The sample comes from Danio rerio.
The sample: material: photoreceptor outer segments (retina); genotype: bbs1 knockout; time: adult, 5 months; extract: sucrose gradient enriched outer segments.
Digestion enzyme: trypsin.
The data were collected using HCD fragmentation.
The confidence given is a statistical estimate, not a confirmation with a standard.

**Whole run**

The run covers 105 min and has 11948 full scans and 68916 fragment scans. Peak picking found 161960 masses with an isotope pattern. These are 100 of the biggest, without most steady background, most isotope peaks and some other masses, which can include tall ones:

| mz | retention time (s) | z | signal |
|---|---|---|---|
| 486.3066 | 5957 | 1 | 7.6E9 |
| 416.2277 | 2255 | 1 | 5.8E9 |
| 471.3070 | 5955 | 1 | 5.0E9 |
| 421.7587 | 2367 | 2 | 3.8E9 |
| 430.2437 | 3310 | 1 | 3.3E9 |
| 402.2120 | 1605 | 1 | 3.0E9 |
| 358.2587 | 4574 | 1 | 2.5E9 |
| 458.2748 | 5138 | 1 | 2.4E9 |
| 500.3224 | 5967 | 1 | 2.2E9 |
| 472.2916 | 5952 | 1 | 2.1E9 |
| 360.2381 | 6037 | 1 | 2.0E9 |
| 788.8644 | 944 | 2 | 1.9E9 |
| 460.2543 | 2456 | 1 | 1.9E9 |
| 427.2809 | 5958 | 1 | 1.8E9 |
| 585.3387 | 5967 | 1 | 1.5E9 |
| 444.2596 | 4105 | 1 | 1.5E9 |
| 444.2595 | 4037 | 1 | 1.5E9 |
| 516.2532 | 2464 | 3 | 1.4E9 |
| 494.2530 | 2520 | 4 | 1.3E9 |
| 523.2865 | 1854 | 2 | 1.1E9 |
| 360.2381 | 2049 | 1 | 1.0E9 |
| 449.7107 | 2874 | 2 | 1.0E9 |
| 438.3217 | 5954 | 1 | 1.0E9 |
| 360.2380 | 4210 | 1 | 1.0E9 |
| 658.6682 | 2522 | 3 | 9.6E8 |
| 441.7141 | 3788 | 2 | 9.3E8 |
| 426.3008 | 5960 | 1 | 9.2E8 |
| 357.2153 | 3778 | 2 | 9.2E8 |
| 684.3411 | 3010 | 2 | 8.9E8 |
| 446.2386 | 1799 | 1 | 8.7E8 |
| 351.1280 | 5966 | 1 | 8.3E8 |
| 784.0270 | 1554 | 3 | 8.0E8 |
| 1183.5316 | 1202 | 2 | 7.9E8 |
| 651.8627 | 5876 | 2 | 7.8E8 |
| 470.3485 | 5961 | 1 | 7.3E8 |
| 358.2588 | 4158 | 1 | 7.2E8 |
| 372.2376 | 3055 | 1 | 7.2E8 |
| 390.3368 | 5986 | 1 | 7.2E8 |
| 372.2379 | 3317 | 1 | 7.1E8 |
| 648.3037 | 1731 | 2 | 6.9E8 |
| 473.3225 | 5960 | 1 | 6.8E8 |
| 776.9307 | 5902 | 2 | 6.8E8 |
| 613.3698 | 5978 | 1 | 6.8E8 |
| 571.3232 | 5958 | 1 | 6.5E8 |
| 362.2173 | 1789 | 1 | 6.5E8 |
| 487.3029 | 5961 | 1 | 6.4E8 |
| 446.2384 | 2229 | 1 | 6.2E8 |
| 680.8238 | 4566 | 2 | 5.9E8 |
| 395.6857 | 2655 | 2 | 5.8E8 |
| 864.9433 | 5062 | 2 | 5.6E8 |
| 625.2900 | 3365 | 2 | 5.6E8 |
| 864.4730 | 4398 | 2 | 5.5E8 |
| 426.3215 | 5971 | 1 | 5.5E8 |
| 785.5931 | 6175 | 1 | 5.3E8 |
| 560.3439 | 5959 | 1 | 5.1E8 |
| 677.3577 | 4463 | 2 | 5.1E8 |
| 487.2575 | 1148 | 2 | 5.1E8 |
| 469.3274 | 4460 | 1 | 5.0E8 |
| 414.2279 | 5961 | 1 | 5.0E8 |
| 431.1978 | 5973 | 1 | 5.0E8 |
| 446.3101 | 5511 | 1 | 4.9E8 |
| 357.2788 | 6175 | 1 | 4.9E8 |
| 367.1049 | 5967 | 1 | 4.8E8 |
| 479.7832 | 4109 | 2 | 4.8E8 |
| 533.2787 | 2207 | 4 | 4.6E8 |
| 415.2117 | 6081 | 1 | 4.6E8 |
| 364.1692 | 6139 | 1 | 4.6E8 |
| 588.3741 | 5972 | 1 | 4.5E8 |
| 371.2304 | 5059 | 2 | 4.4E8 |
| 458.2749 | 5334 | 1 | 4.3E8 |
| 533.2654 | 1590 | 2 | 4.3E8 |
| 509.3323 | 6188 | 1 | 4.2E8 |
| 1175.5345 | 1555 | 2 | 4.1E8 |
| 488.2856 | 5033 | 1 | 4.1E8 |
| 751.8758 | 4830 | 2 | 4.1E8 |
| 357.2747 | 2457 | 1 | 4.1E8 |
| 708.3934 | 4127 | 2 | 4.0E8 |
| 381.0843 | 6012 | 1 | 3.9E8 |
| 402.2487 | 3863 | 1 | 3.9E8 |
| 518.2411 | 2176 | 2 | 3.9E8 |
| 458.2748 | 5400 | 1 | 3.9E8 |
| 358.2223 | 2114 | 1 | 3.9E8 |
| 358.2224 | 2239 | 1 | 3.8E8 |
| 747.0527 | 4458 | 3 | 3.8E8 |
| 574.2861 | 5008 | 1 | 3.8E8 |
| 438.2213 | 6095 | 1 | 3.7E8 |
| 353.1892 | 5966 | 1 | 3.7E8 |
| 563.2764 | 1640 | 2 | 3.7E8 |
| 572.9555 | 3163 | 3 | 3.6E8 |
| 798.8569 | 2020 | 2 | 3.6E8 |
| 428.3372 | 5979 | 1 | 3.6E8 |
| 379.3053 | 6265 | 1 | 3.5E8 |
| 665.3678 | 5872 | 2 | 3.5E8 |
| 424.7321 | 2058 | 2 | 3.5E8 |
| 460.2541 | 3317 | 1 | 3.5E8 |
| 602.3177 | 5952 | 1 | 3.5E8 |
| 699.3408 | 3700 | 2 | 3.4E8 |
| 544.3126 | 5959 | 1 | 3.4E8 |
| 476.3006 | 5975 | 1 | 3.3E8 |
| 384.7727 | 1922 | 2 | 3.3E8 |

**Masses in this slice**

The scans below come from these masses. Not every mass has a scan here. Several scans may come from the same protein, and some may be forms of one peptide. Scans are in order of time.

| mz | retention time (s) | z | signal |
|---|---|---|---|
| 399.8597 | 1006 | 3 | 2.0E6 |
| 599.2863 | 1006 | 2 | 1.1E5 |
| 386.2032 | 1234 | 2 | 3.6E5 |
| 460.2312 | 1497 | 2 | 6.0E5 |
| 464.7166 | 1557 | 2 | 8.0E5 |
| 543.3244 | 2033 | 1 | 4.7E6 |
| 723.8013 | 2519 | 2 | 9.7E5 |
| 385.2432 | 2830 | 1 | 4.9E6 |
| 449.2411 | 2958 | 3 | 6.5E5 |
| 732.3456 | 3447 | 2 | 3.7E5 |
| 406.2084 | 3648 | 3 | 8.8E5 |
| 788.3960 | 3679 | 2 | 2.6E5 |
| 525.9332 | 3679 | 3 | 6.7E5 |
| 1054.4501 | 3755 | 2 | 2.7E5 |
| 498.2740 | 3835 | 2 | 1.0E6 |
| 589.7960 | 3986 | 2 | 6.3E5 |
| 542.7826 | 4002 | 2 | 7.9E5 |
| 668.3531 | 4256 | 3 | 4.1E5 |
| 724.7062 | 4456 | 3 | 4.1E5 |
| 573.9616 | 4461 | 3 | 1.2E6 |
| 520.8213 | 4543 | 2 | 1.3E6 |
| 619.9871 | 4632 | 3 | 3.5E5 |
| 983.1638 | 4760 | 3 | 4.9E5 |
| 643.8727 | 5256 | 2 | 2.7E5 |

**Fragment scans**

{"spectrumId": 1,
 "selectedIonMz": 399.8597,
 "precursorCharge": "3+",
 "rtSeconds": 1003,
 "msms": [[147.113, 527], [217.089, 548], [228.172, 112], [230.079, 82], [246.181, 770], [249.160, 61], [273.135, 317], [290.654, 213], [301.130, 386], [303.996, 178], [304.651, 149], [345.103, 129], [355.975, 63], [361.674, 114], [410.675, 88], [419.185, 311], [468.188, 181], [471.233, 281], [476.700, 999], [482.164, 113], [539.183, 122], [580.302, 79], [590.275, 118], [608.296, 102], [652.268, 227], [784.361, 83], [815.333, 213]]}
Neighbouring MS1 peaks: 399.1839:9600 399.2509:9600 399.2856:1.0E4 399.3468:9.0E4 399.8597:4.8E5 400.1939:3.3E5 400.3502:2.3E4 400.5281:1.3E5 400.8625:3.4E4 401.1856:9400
Fragment matches: 147.11 = y1+ | 246.18 = y2+ | 590.28 = y5+ | 784.36 = y7+ | 301.13 = b2+ | 471.23 = b4+ | 608.30 = b5+ | 304.65 = b5++ | 361.67 = b6++ | 419.19 = b7++ | 476.70 = b8++ | 228.17 = y2-H2O+ | 410.68 = b7-NH3++ | 468.19 = b8-NH3++ | 273.14 = a2+ | 580.30 = a5+ | 230.08 = internal-ND | 345.10 = internal-NDD | 482.16 = internal-HNDD
Sequences that fit: {"HYLGHNDDVK": 0.99}

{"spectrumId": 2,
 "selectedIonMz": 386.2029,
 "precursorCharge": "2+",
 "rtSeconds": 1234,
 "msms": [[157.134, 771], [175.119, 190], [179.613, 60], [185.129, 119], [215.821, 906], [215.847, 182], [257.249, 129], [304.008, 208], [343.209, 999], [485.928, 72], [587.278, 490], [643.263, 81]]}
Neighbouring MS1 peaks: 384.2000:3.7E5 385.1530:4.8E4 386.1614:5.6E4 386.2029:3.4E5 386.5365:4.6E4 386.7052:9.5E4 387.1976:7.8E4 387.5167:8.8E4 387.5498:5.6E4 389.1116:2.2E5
Fragment matches: 175.12 = y1+ | 343.21 = y3+ | 587.28 = y5+ | 185.13 = b2+ | 157.13 = a2+
Sequences that fit: {"AIEDPAR": 0.65}

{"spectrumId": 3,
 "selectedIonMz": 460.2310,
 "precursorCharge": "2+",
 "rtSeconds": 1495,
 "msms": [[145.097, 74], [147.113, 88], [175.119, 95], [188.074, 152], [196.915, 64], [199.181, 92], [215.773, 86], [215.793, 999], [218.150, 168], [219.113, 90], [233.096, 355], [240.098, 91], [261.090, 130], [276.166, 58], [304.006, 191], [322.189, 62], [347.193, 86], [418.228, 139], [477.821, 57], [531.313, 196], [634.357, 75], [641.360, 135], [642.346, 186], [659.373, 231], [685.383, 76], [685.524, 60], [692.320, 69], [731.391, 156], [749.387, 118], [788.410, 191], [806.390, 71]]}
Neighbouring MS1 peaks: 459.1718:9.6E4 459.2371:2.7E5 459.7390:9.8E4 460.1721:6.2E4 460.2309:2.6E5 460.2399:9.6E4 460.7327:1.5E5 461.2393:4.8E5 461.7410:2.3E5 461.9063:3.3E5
Fragment matches: 147.11 = y1+ | 218.15 = y2+ | 347.19 = y3+ | 418.23 = y4+ | 531.31 = y5+ | 659.37 = y6+ | 788.41 = y7+ | 261.09 = b2+ | 641.36 = y6-H2O+ | 642.35 = y6-NH3+ | 233.10 = a2+
Sequences that fit: {"MEQLAEAK": 0.99}

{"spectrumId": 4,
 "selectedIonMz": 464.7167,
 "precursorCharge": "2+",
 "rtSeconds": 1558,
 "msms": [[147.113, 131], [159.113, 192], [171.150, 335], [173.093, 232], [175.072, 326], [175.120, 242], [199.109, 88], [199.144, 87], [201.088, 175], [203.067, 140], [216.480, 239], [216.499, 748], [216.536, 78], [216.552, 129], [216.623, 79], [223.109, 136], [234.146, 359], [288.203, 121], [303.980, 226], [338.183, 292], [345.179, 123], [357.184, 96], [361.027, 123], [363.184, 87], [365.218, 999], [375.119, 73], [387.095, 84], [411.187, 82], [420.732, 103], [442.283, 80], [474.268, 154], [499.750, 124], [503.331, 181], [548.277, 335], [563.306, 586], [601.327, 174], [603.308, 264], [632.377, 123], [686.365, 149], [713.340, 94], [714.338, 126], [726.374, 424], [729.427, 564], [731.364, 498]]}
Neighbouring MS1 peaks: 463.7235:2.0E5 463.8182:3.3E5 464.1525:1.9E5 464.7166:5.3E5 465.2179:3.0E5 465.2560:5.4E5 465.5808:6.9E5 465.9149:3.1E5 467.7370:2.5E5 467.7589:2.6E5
Fragment matches: 147.11 = y1+ | 234.15 = y2+ | 563.31 = y5+ | 726.37 = y6+ | 203.07 = b2+ | 345.18 = y3-H2O+ | 175.07 = a2+
Sequences that fit: {"DSYSLESK": 0.98}

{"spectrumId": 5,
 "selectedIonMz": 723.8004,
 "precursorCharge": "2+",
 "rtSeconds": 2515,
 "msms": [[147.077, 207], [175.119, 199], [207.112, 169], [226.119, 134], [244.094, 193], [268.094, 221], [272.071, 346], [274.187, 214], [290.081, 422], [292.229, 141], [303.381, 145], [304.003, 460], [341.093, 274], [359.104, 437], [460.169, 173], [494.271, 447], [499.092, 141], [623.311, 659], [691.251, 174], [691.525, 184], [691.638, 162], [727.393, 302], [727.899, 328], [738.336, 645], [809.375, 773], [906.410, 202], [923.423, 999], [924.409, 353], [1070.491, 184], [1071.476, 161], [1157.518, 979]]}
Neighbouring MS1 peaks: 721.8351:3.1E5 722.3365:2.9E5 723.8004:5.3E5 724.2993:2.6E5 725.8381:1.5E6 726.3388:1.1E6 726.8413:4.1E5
Fragment matches: 175.12 = y1+ | 274.19 = y2+ | 494.27 = y4+ | 623.31 = y5+ | 738.34 = y6+ | 809.38 = y7+ | 923.42 = y8+ | 1070.49 = y9+ | 1157.52 = y10+ | 290.08 = b2+ | 906.41 = y8-NH3+ | 272.07 = b2-H2O+ | 359.10 = b3-H2O+ | 691.25 = b6-H2O+
Sequences that fit: {"EC[+57.0215]SFNADEGYVR": 0.99}

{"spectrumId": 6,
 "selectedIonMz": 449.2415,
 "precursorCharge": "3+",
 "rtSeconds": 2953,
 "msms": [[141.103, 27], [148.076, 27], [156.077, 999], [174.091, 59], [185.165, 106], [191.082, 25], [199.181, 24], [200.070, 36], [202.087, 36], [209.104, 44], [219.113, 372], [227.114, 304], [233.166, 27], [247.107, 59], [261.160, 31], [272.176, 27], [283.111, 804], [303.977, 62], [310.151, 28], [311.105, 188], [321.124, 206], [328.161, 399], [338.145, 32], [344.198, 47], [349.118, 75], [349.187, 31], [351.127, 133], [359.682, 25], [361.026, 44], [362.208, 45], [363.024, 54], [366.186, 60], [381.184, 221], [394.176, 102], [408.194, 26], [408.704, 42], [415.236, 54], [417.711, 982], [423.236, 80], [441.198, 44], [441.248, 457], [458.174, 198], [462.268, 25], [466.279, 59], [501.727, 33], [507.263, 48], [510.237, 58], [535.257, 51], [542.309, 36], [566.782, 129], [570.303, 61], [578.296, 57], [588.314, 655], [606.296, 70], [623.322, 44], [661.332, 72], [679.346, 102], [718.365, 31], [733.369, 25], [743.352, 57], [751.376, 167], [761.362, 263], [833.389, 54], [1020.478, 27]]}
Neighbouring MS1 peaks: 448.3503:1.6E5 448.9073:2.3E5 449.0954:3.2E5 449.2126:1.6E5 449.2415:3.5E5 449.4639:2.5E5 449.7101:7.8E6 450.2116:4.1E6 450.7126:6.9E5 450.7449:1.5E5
Fragment matches: 466.28 = y3+ | 718.37 = y5+ | 359.68 = y5++ | 833.39 = y6+ | 510.24 = y7++ | 566.78 = y8++ | 623.32 = y9++ | 408.19 = y6-H2O++ | 501.73 = y7-NH3++ | 185.17 = a2+
Sequences that fit: {"VLLWDHDYRK picked at isotope +1": 0.85}

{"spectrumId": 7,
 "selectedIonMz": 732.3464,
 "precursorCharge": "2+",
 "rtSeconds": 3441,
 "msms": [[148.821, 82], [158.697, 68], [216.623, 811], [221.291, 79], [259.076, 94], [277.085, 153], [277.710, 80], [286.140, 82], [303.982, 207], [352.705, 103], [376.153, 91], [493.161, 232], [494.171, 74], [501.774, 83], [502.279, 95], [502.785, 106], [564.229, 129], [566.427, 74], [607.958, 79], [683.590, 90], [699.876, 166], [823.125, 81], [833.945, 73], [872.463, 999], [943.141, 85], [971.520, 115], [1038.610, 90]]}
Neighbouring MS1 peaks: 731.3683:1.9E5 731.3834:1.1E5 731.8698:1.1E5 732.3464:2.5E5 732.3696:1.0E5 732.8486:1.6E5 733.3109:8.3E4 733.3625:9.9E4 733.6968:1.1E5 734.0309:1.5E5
Fragment matches: 872.46 = y8+ | 971.52 = y9+ | 493.16 = b4+ | 376.15 = internal-M[+15.9949]EV
Sequences that fit: {"SEM[+15.9949]EVPEAFGPVR": 0.55}

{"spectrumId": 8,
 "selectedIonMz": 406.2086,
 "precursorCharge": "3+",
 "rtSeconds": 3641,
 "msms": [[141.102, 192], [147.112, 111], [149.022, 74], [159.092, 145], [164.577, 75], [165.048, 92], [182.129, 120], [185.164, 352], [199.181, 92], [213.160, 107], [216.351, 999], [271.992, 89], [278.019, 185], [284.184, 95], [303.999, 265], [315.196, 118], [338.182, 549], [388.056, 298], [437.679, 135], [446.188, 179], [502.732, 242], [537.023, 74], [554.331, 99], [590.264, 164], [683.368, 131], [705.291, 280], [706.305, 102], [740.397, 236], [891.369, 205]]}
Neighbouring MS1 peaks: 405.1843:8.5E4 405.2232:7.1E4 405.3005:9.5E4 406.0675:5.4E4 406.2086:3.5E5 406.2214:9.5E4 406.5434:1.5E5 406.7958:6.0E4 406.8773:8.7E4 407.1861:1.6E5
Fragment matches: 338.18 = y2+ | 590.26 = y4+ | 705.29 = y5+ | 891.37 = y6+ | 446.19 = y6++ | 502.73 = y7++ | 213.16 = b2+ | 437.68 = y6-NH3++ | 185.16 = a2+ | 159.09 = immonium W
Sequences that fit: {"VLLWDHDYR": 0.99}

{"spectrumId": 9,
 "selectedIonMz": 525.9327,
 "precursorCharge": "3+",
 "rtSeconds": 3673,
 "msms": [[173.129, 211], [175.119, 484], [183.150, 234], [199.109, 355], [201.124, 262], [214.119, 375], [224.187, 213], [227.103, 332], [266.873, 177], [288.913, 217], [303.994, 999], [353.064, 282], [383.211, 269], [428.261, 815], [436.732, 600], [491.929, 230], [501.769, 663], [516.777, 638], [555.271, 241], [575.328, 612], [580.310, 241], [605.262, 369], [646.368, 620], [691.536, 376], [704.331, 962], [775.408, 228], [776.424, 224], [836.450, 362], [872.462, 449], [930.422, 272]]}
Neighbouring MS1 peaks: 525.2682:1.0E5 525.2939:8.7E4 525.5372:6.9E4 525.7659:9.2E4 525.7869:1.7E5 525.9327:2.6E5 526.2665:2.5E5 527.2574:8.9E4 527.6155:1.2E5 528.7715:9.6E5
Fragment matches: 175.12 = y1+ | 428.26 = y4+ | 575.33 = y5+ | 646.37 = y6+ | 775.41 = y7+ | 872.46 = y8+ | 436.73 = y8++ | 605.26 = b5+ | 704.33 = b6+ | 930.42 = b8+ | 199.11 = b2-NH3+ | 227.10 = internal-PE
Sequences that fit: {"KSEMEVPEAFGPVR": 0.99}

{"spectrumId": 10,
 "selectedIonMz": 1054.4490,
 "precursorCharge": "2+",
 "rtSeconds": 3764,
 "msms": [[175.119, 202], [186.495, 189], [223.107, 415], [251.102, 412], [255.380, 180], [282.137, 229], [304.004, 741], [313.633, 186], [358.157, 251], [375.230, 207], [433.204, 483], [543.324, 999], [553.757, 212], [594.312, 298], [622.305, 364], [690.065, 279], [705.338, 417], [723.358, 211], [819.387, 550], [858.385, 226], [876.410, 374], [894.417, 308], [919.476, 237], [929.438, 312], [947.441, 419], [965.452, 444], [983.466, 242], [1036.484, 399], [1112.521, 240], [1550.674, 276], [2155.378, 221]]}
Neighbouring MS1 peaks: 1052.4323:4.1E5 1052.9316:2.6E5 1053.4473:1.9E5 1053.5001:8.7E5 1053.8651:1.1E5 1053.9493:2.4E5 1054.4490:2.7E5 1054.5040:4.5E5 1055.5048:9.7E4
Fragment matches: no assignments
Sequences that fit: no confident match

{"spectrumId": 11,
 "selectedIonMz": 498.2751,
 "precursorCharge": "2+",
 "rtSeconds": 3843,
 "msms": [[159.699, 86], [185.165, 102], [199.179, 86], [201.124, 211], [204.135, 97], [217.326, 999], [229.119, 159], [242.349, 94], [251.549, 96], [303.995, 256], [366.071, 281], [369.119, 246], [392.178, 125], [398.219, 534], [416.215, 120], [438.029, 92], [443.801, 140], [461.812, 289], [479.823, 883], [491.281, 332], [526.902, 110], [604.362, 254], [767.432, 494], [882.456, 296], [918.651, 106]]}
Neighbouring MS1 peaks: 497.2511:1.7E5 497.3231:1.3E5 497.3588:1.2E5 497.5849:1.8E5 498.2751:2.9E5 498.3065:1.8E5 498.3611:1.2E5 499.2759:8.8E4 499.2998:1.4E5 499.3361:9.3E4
Fragment matches: 204.14 = y2+ | 491.28 = y5+ | 604.36 = y6+ | 767.43 = y7+ | 882.46 = y8+ | 229.12 = b2+ | 392.18 = b3+ | 201.12 = a2+
Sequences that fit: {"LDYLSSLGK": 0.99}

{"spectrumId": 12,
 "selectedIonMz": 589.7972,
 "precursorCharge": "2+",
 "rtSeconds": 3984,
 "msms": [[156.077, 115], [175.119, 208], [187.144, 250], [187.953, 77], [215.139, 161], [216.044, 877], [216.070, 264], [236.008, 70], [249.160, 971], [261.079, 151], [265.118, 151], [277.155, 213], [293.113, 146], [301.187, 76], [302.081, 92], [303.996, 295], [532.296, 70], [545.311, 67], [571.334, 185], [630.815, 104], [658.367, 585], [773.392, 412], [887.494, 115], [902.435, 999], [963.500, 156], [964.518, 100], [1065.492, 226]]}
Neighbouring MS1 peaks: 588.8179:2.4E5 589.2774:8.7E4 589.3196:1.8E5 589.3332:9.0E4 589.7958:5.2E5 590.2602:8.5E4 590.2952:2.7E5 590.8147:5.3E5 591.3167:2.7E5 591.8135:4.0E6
Fragment matches: 175.12 = y1+ | 571.33 = y4+ | 658.37 = y5+ | 773.39 = y6+ | 902.44 = y7+ | 1065.49 = y8+ | 277.16 = b2+ | 249.16 = a2+ | 265.12 = internal-YE-CO | 293.11 = internal-YE
Sequences that fit: {"LYEDSPWLR": 0.99}

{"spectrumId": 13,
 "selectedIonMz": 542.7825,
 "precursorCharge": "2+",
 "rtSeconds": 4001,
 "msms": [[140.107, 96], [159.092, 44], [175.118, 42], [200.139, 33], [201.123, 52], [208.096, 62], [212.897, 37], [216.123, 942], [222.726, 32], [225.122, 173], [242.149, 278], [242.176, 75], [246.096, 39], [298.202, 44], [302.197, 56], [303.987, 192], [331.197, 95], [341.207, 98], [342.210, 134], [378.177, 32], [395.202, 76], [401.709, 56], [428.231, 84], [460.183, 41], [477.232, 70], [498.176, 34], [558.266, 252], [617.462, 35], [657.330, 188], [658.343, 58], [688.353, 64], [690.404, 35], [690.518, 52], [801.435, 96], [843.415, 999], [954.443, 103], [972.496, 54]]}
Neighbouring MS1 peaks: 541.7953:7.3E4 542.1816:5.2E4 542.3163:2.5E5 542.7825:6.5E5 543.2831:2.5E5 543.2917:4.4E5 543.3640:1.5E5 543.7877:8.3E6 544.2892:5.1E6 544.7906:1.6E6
Fragment matches: 175.12 = y1+ | 395.20 = y3+ | 558.27 = y4+ | 657.33 = y5+ | 843.42 = y6+ | 242.15 = b2+ | 428.23 = b3+ | 378.18 = y3-NH3+ | 954.44 = y7-NH3+ | 225.12 = b2-NH3+ | 159.09 = immonium W
Sequences that fit: {"LQWVYGYR": 0.99}

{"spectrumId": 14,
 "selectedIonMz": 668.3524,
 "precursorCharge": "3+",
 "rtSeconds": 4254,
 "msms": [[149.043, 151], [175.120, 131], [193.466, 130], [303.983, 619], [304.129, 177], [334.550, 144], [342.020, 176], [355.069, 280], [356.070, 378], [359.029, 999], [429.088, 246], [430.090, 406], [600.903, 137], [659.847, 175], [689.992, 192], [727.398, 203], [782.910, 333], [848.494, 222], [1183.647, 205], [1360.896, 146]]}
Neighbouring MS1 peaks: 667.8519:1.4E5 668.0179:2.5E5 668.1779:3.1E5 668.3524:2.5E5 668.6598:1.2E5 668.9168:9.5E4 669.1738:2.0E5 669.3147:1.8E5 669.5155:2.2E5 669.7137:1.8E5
Fragment matches: no assignments
Sequences that fit: no peptide assigned

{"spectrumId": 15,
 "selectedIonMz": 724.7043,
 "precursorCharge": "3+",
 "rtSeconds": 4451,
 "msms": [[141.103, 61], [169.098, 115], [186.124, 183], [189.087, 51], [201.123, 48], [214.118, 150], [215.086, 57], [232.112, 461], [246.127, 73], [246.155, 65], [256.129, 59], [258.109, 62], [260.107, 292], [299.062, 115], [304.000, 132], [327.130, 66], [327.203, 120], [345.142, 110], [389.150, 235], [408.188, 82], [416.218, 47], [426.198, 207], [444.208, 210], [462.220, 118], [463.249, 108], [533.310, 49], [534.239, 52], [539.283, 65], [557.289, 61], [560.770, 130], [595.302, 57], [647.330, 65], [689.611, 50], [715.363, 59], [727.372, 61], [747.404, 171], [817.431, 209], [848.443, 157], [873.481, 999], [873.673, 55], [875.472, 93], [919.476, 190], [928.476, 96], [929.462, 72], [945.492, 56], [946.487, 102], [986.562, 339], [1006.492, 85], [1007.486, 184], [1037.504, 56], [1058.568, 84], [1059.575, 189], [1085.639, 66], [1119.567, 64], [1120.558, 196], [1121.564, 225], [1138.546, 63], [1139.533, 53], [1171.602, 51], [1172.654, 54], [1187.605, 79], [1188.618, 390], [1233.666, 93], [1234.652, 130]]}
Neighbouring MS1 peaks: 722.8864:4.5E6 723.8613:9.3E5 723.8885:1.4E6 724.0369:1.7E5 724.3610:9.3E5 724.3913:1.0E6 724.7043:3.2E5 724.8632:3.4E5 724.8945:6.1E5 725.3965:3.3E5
Fragment matches: 463.25 = y5+ | 747.40 = y8+ | 848.44 = y9+ | 919.48 = y10+ | 595.30 = b5+ | 1037.50 = b9+ | 1138.55 = b10+ | 416.22 = y9-NH3++ | 560.77 = b10-H2O++ | 246.13 = a2+
Sequences that fit: {"C[+57.0215]LAIHPDMVTIATGQVAGTSK picked at isotope +2": 0.80}

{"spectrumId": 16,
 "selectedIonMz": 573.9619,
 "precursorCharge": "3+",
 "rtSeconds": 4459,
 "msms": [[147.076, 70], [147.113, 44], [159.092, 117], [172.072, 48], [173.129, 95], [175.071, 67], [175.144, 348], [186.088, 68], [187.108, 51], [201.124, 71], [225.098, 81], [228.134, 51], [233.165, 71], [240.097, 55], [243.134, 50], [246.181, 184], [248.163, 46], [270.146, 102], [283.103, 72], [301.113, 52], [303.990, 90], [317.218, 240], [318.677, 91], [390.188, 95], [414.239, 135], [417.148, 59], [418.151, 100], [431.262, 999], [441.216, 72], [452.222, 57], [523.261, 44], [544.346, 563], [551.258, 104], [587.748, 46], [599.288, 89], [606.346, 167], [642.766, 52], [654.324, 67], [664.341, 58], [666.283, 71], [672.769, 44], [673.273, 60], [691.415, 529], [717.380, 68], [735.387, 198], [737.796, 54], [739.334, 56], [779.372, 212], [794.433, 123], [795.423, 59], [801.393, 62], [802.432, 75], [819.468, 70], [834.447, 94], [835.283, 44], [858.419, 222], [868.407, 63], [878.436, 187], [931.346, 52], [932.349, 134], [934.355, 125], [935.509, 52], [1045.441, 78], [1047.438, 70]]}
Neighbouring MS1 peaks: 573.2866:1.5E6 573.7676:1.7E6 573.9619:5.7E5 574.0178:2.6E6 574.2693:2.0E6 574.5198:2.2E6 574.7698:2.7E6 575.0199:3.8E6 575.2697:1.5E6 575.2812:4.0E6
Fragment matches: 147.11 = y1+ | 248.16 = y2+ | 606.35 = y6+ | 735.39 = y7+ | 834.45 = y8+ | 935.51 = y9+ | 225.10 = b2+ | 452.22 = b4+ | 599.29 = b5+ | 717.38 = y7-H2O+ | 868.41 = b7-H2O+ | 159.09 = immonium W
Sequences that fit: {"SHINFWTVEGSTLTK": 0.90}

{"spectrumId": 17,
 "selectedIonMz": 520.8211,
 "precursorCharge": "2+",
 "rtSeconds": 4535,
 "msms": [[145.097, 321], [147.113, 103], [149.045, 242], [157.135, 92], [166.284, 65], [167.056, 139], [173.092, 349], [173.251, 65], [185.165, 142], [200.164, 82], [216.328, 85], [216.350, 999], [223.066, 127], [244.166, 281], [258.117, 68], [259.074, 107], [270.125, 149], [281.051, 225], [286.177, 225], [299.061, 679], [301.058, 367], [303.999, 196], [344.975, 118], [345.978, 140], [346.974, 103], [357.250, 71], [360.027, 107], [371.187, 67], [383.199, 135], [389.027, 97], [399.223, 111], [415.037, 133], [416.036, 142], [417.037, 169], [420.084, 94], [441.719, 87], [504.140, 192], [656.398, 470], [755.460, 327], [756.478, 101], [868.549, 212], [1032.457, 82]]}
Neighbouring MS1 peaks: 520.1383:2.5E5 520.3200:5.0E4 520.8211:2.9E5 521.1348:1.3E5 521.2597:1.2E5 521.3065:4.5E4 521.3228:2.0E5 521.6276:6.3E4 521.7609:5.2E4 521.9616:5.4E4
Fragment matches: 147.11 = y1+ | 244.17 = y2+ | 357.25 = y3+ | 656.40 = y6+ | 755.46 = y7+ | 868.55 = y8+ | 173.09 = b2+ | 286.18 = b3+ | 145.10 = a2+ | 399.22 = internal-VLDA
Sequences that fit: {"TALVLDALPK": 0.99}

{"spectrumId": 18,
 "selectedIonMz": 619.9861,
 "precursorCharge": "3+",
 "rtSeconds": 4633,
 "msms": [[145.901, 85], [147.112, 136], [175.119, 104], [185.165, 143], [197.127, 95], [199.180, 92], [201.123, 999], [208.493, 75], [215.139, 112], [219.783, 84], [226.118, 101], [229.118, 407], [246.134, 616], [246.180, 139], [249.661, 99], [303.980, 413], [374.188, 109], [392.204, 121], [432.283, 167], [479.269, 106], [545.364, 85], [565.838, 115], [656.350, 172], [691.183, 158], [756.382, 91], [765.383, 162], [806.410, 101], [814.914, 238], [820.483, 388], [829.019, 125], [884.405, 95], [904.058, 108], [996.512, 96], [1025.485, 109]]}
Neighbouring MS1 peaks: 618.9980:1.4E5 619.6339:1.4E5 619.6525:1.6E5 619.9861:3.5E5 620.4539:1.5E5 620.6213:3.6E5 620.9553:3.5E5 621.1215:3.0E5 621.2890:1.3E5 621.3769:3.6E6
Fragment matches: 147.11 = y1+ | 246.18 = y2+ | 432.28 = y4+ | 545.36 = y5+ | 656.35 = y12++ | 765.38 = y14++ | 814.91 = y15++ | 229.12 = b2+ | 756.38 = y14-H2O++ | 806.41 = y15-NH3++ | 201.12 = a2+
Sequences that fit: {"DLVSMHTDGNEIISVVK picked at isotope +1": 0.90}

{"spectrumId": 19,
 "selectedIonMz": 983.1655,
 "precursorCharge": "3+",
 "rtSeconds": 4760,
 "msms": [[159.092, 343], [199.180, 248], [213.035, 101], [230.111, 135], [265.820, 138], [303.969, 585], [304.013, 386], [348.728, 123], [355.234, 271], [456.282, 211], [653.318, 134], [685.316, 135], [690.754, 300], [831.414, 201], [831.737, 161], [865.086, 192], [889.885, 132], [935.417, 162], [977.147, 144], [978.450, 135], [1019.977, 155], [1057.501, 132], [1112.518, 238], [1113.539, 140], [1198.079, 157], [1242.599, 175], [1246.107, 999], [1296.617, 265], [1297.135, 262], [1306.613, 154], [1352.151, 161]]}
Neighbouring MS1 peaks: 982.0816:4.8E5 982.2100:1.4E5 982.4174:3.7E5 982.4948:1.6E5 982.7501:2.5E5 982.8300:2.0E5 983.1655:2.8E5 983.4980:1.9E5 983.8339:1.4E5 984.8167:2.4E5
Fragment matches: 1242.60 = y11+ | 1112.52 = y19++ | 1246.11 = y22++ | 1296.62 = y23++ | 355.23 = b3+ | 456.28 = b4+ | 1352.15 = y24-NH3++ | 199.18 = a2+ | 977.15 = parent-NH3+++ | 230.11 = internal-QT | 159.09 = immonium W
Sequences that fit: {"ILQTPGLWESSIQNHGVQLSDNEPQR picked at isotope +1": 0.60}

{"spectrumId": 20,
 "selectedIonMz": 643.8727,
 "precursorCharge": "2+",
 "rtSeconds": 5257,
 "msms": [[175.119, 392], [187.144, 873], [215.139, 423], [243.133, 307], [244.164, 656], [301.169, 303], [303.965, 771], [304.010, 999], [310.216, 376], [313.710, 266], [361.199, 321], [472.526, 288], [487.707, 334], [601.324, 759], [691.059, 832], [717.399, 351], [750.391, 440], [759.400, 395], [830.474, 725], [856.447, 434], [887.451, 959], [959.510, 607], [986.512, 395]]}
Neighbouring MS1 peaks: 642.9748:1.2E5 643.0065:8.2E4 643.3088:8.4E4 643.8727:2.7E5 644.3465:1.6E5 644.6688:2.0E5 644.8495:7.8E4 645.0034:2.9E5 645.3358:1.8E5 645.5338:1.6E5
Fragment matches: 244.16 = y2+ | 717.40 = y6+ | 830.47 = y7+ | 959.51 = y8+ | 215.14 = b2+ | 310.22 = b3-H2O+ | 187.14 = a2+
Sequences that fit: {"ITLEIMTLQPK": 0.95}

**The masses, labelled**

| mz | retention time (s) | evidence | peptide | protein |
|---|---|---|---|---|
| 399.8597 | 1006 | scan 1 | HYLGHNDDVK | eml2 |
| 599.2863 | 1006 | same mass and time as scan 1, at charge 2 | HYLGHNDDVK | eml2 |
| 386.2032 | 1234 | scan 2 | AIEDPAR (uncertain) | eml2, if the peptide is right |
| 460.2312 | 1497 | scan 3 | MEQLAEAK | flot2a |
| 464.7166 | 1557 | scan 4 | DSYSLESK | eml2 |
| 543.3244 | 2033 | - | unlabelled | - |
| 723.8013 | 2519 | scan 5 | EC[+57.0215]SFNADEGYVR | eml2 |
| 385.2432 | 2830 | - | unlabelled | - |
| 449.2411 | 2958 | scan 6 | VLLWDHDYRK picked at isotope +1 | eml2 |
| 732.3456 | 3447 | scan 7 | SEM[+15.9949]EVPEAFGPVR (uncertain) | eml2, if the peptide is right |
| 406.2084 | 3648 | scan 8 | VLLWDHDYR | eml2 |
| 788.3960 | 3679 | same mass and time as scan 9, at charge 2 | KSEMEVPEAFGPVR | eml2 |
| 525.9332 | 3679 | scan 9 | KSEMEVPEAFGPVR | eml2 |
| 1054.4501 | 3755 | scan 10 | unlabelled | - |
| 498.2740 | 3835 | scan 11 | LDYLSSLGK | a variant or close relative of flot2a |
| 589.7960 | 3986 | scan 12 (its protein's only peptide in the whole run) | LYEDSPWLR | tmem138 (rests on one peptide) |
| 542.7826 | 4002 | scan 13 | LQWVYGYR | eml2 |
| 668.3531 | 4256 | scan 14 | unlabelled | - |
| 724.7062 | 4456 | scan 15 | C[+57.0215]LAIHPDMVTIATGQVAGTSK picked at isotope +2 (uncertain) | eml2, if the peptide is right |
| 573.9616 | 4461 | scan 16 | SHINFWTVEGSTLTK | eml2 |
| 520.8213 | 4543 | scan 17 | TALVLDALPK | a variant or close relative of flot2a |
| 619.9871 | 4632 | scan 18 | DLVSMHTDGNEIISVVK picked at isotope +1 | eml2 |
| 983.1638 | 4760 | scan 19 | ILQTPGLWESSIQNHGVQLSDNEPQR picked at isotope +1 (uncertain) | rab18b, if the peptide is right |
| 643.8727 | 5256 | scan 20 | ITLEIMTLQPK | flot2a |

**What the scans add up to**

- Scans 1, 4, 5, 6, 8, 9, 13, 16 and 18: 9 peptides of Echinoderm microtubule-associated protein-like 2 (eml2, Q4KMH7). These scans cover residues 167-178, 196-203, 213-220, 256-265, 383-397, 474-497 and 607-623 of its 805 residues. Scans 2, 7 and 15 may belong here too.
- Scans 3, 11, 17 and 20: 4 peptides of Flotillin-2a (flot2a, Q98TZ8) or of its close relatives.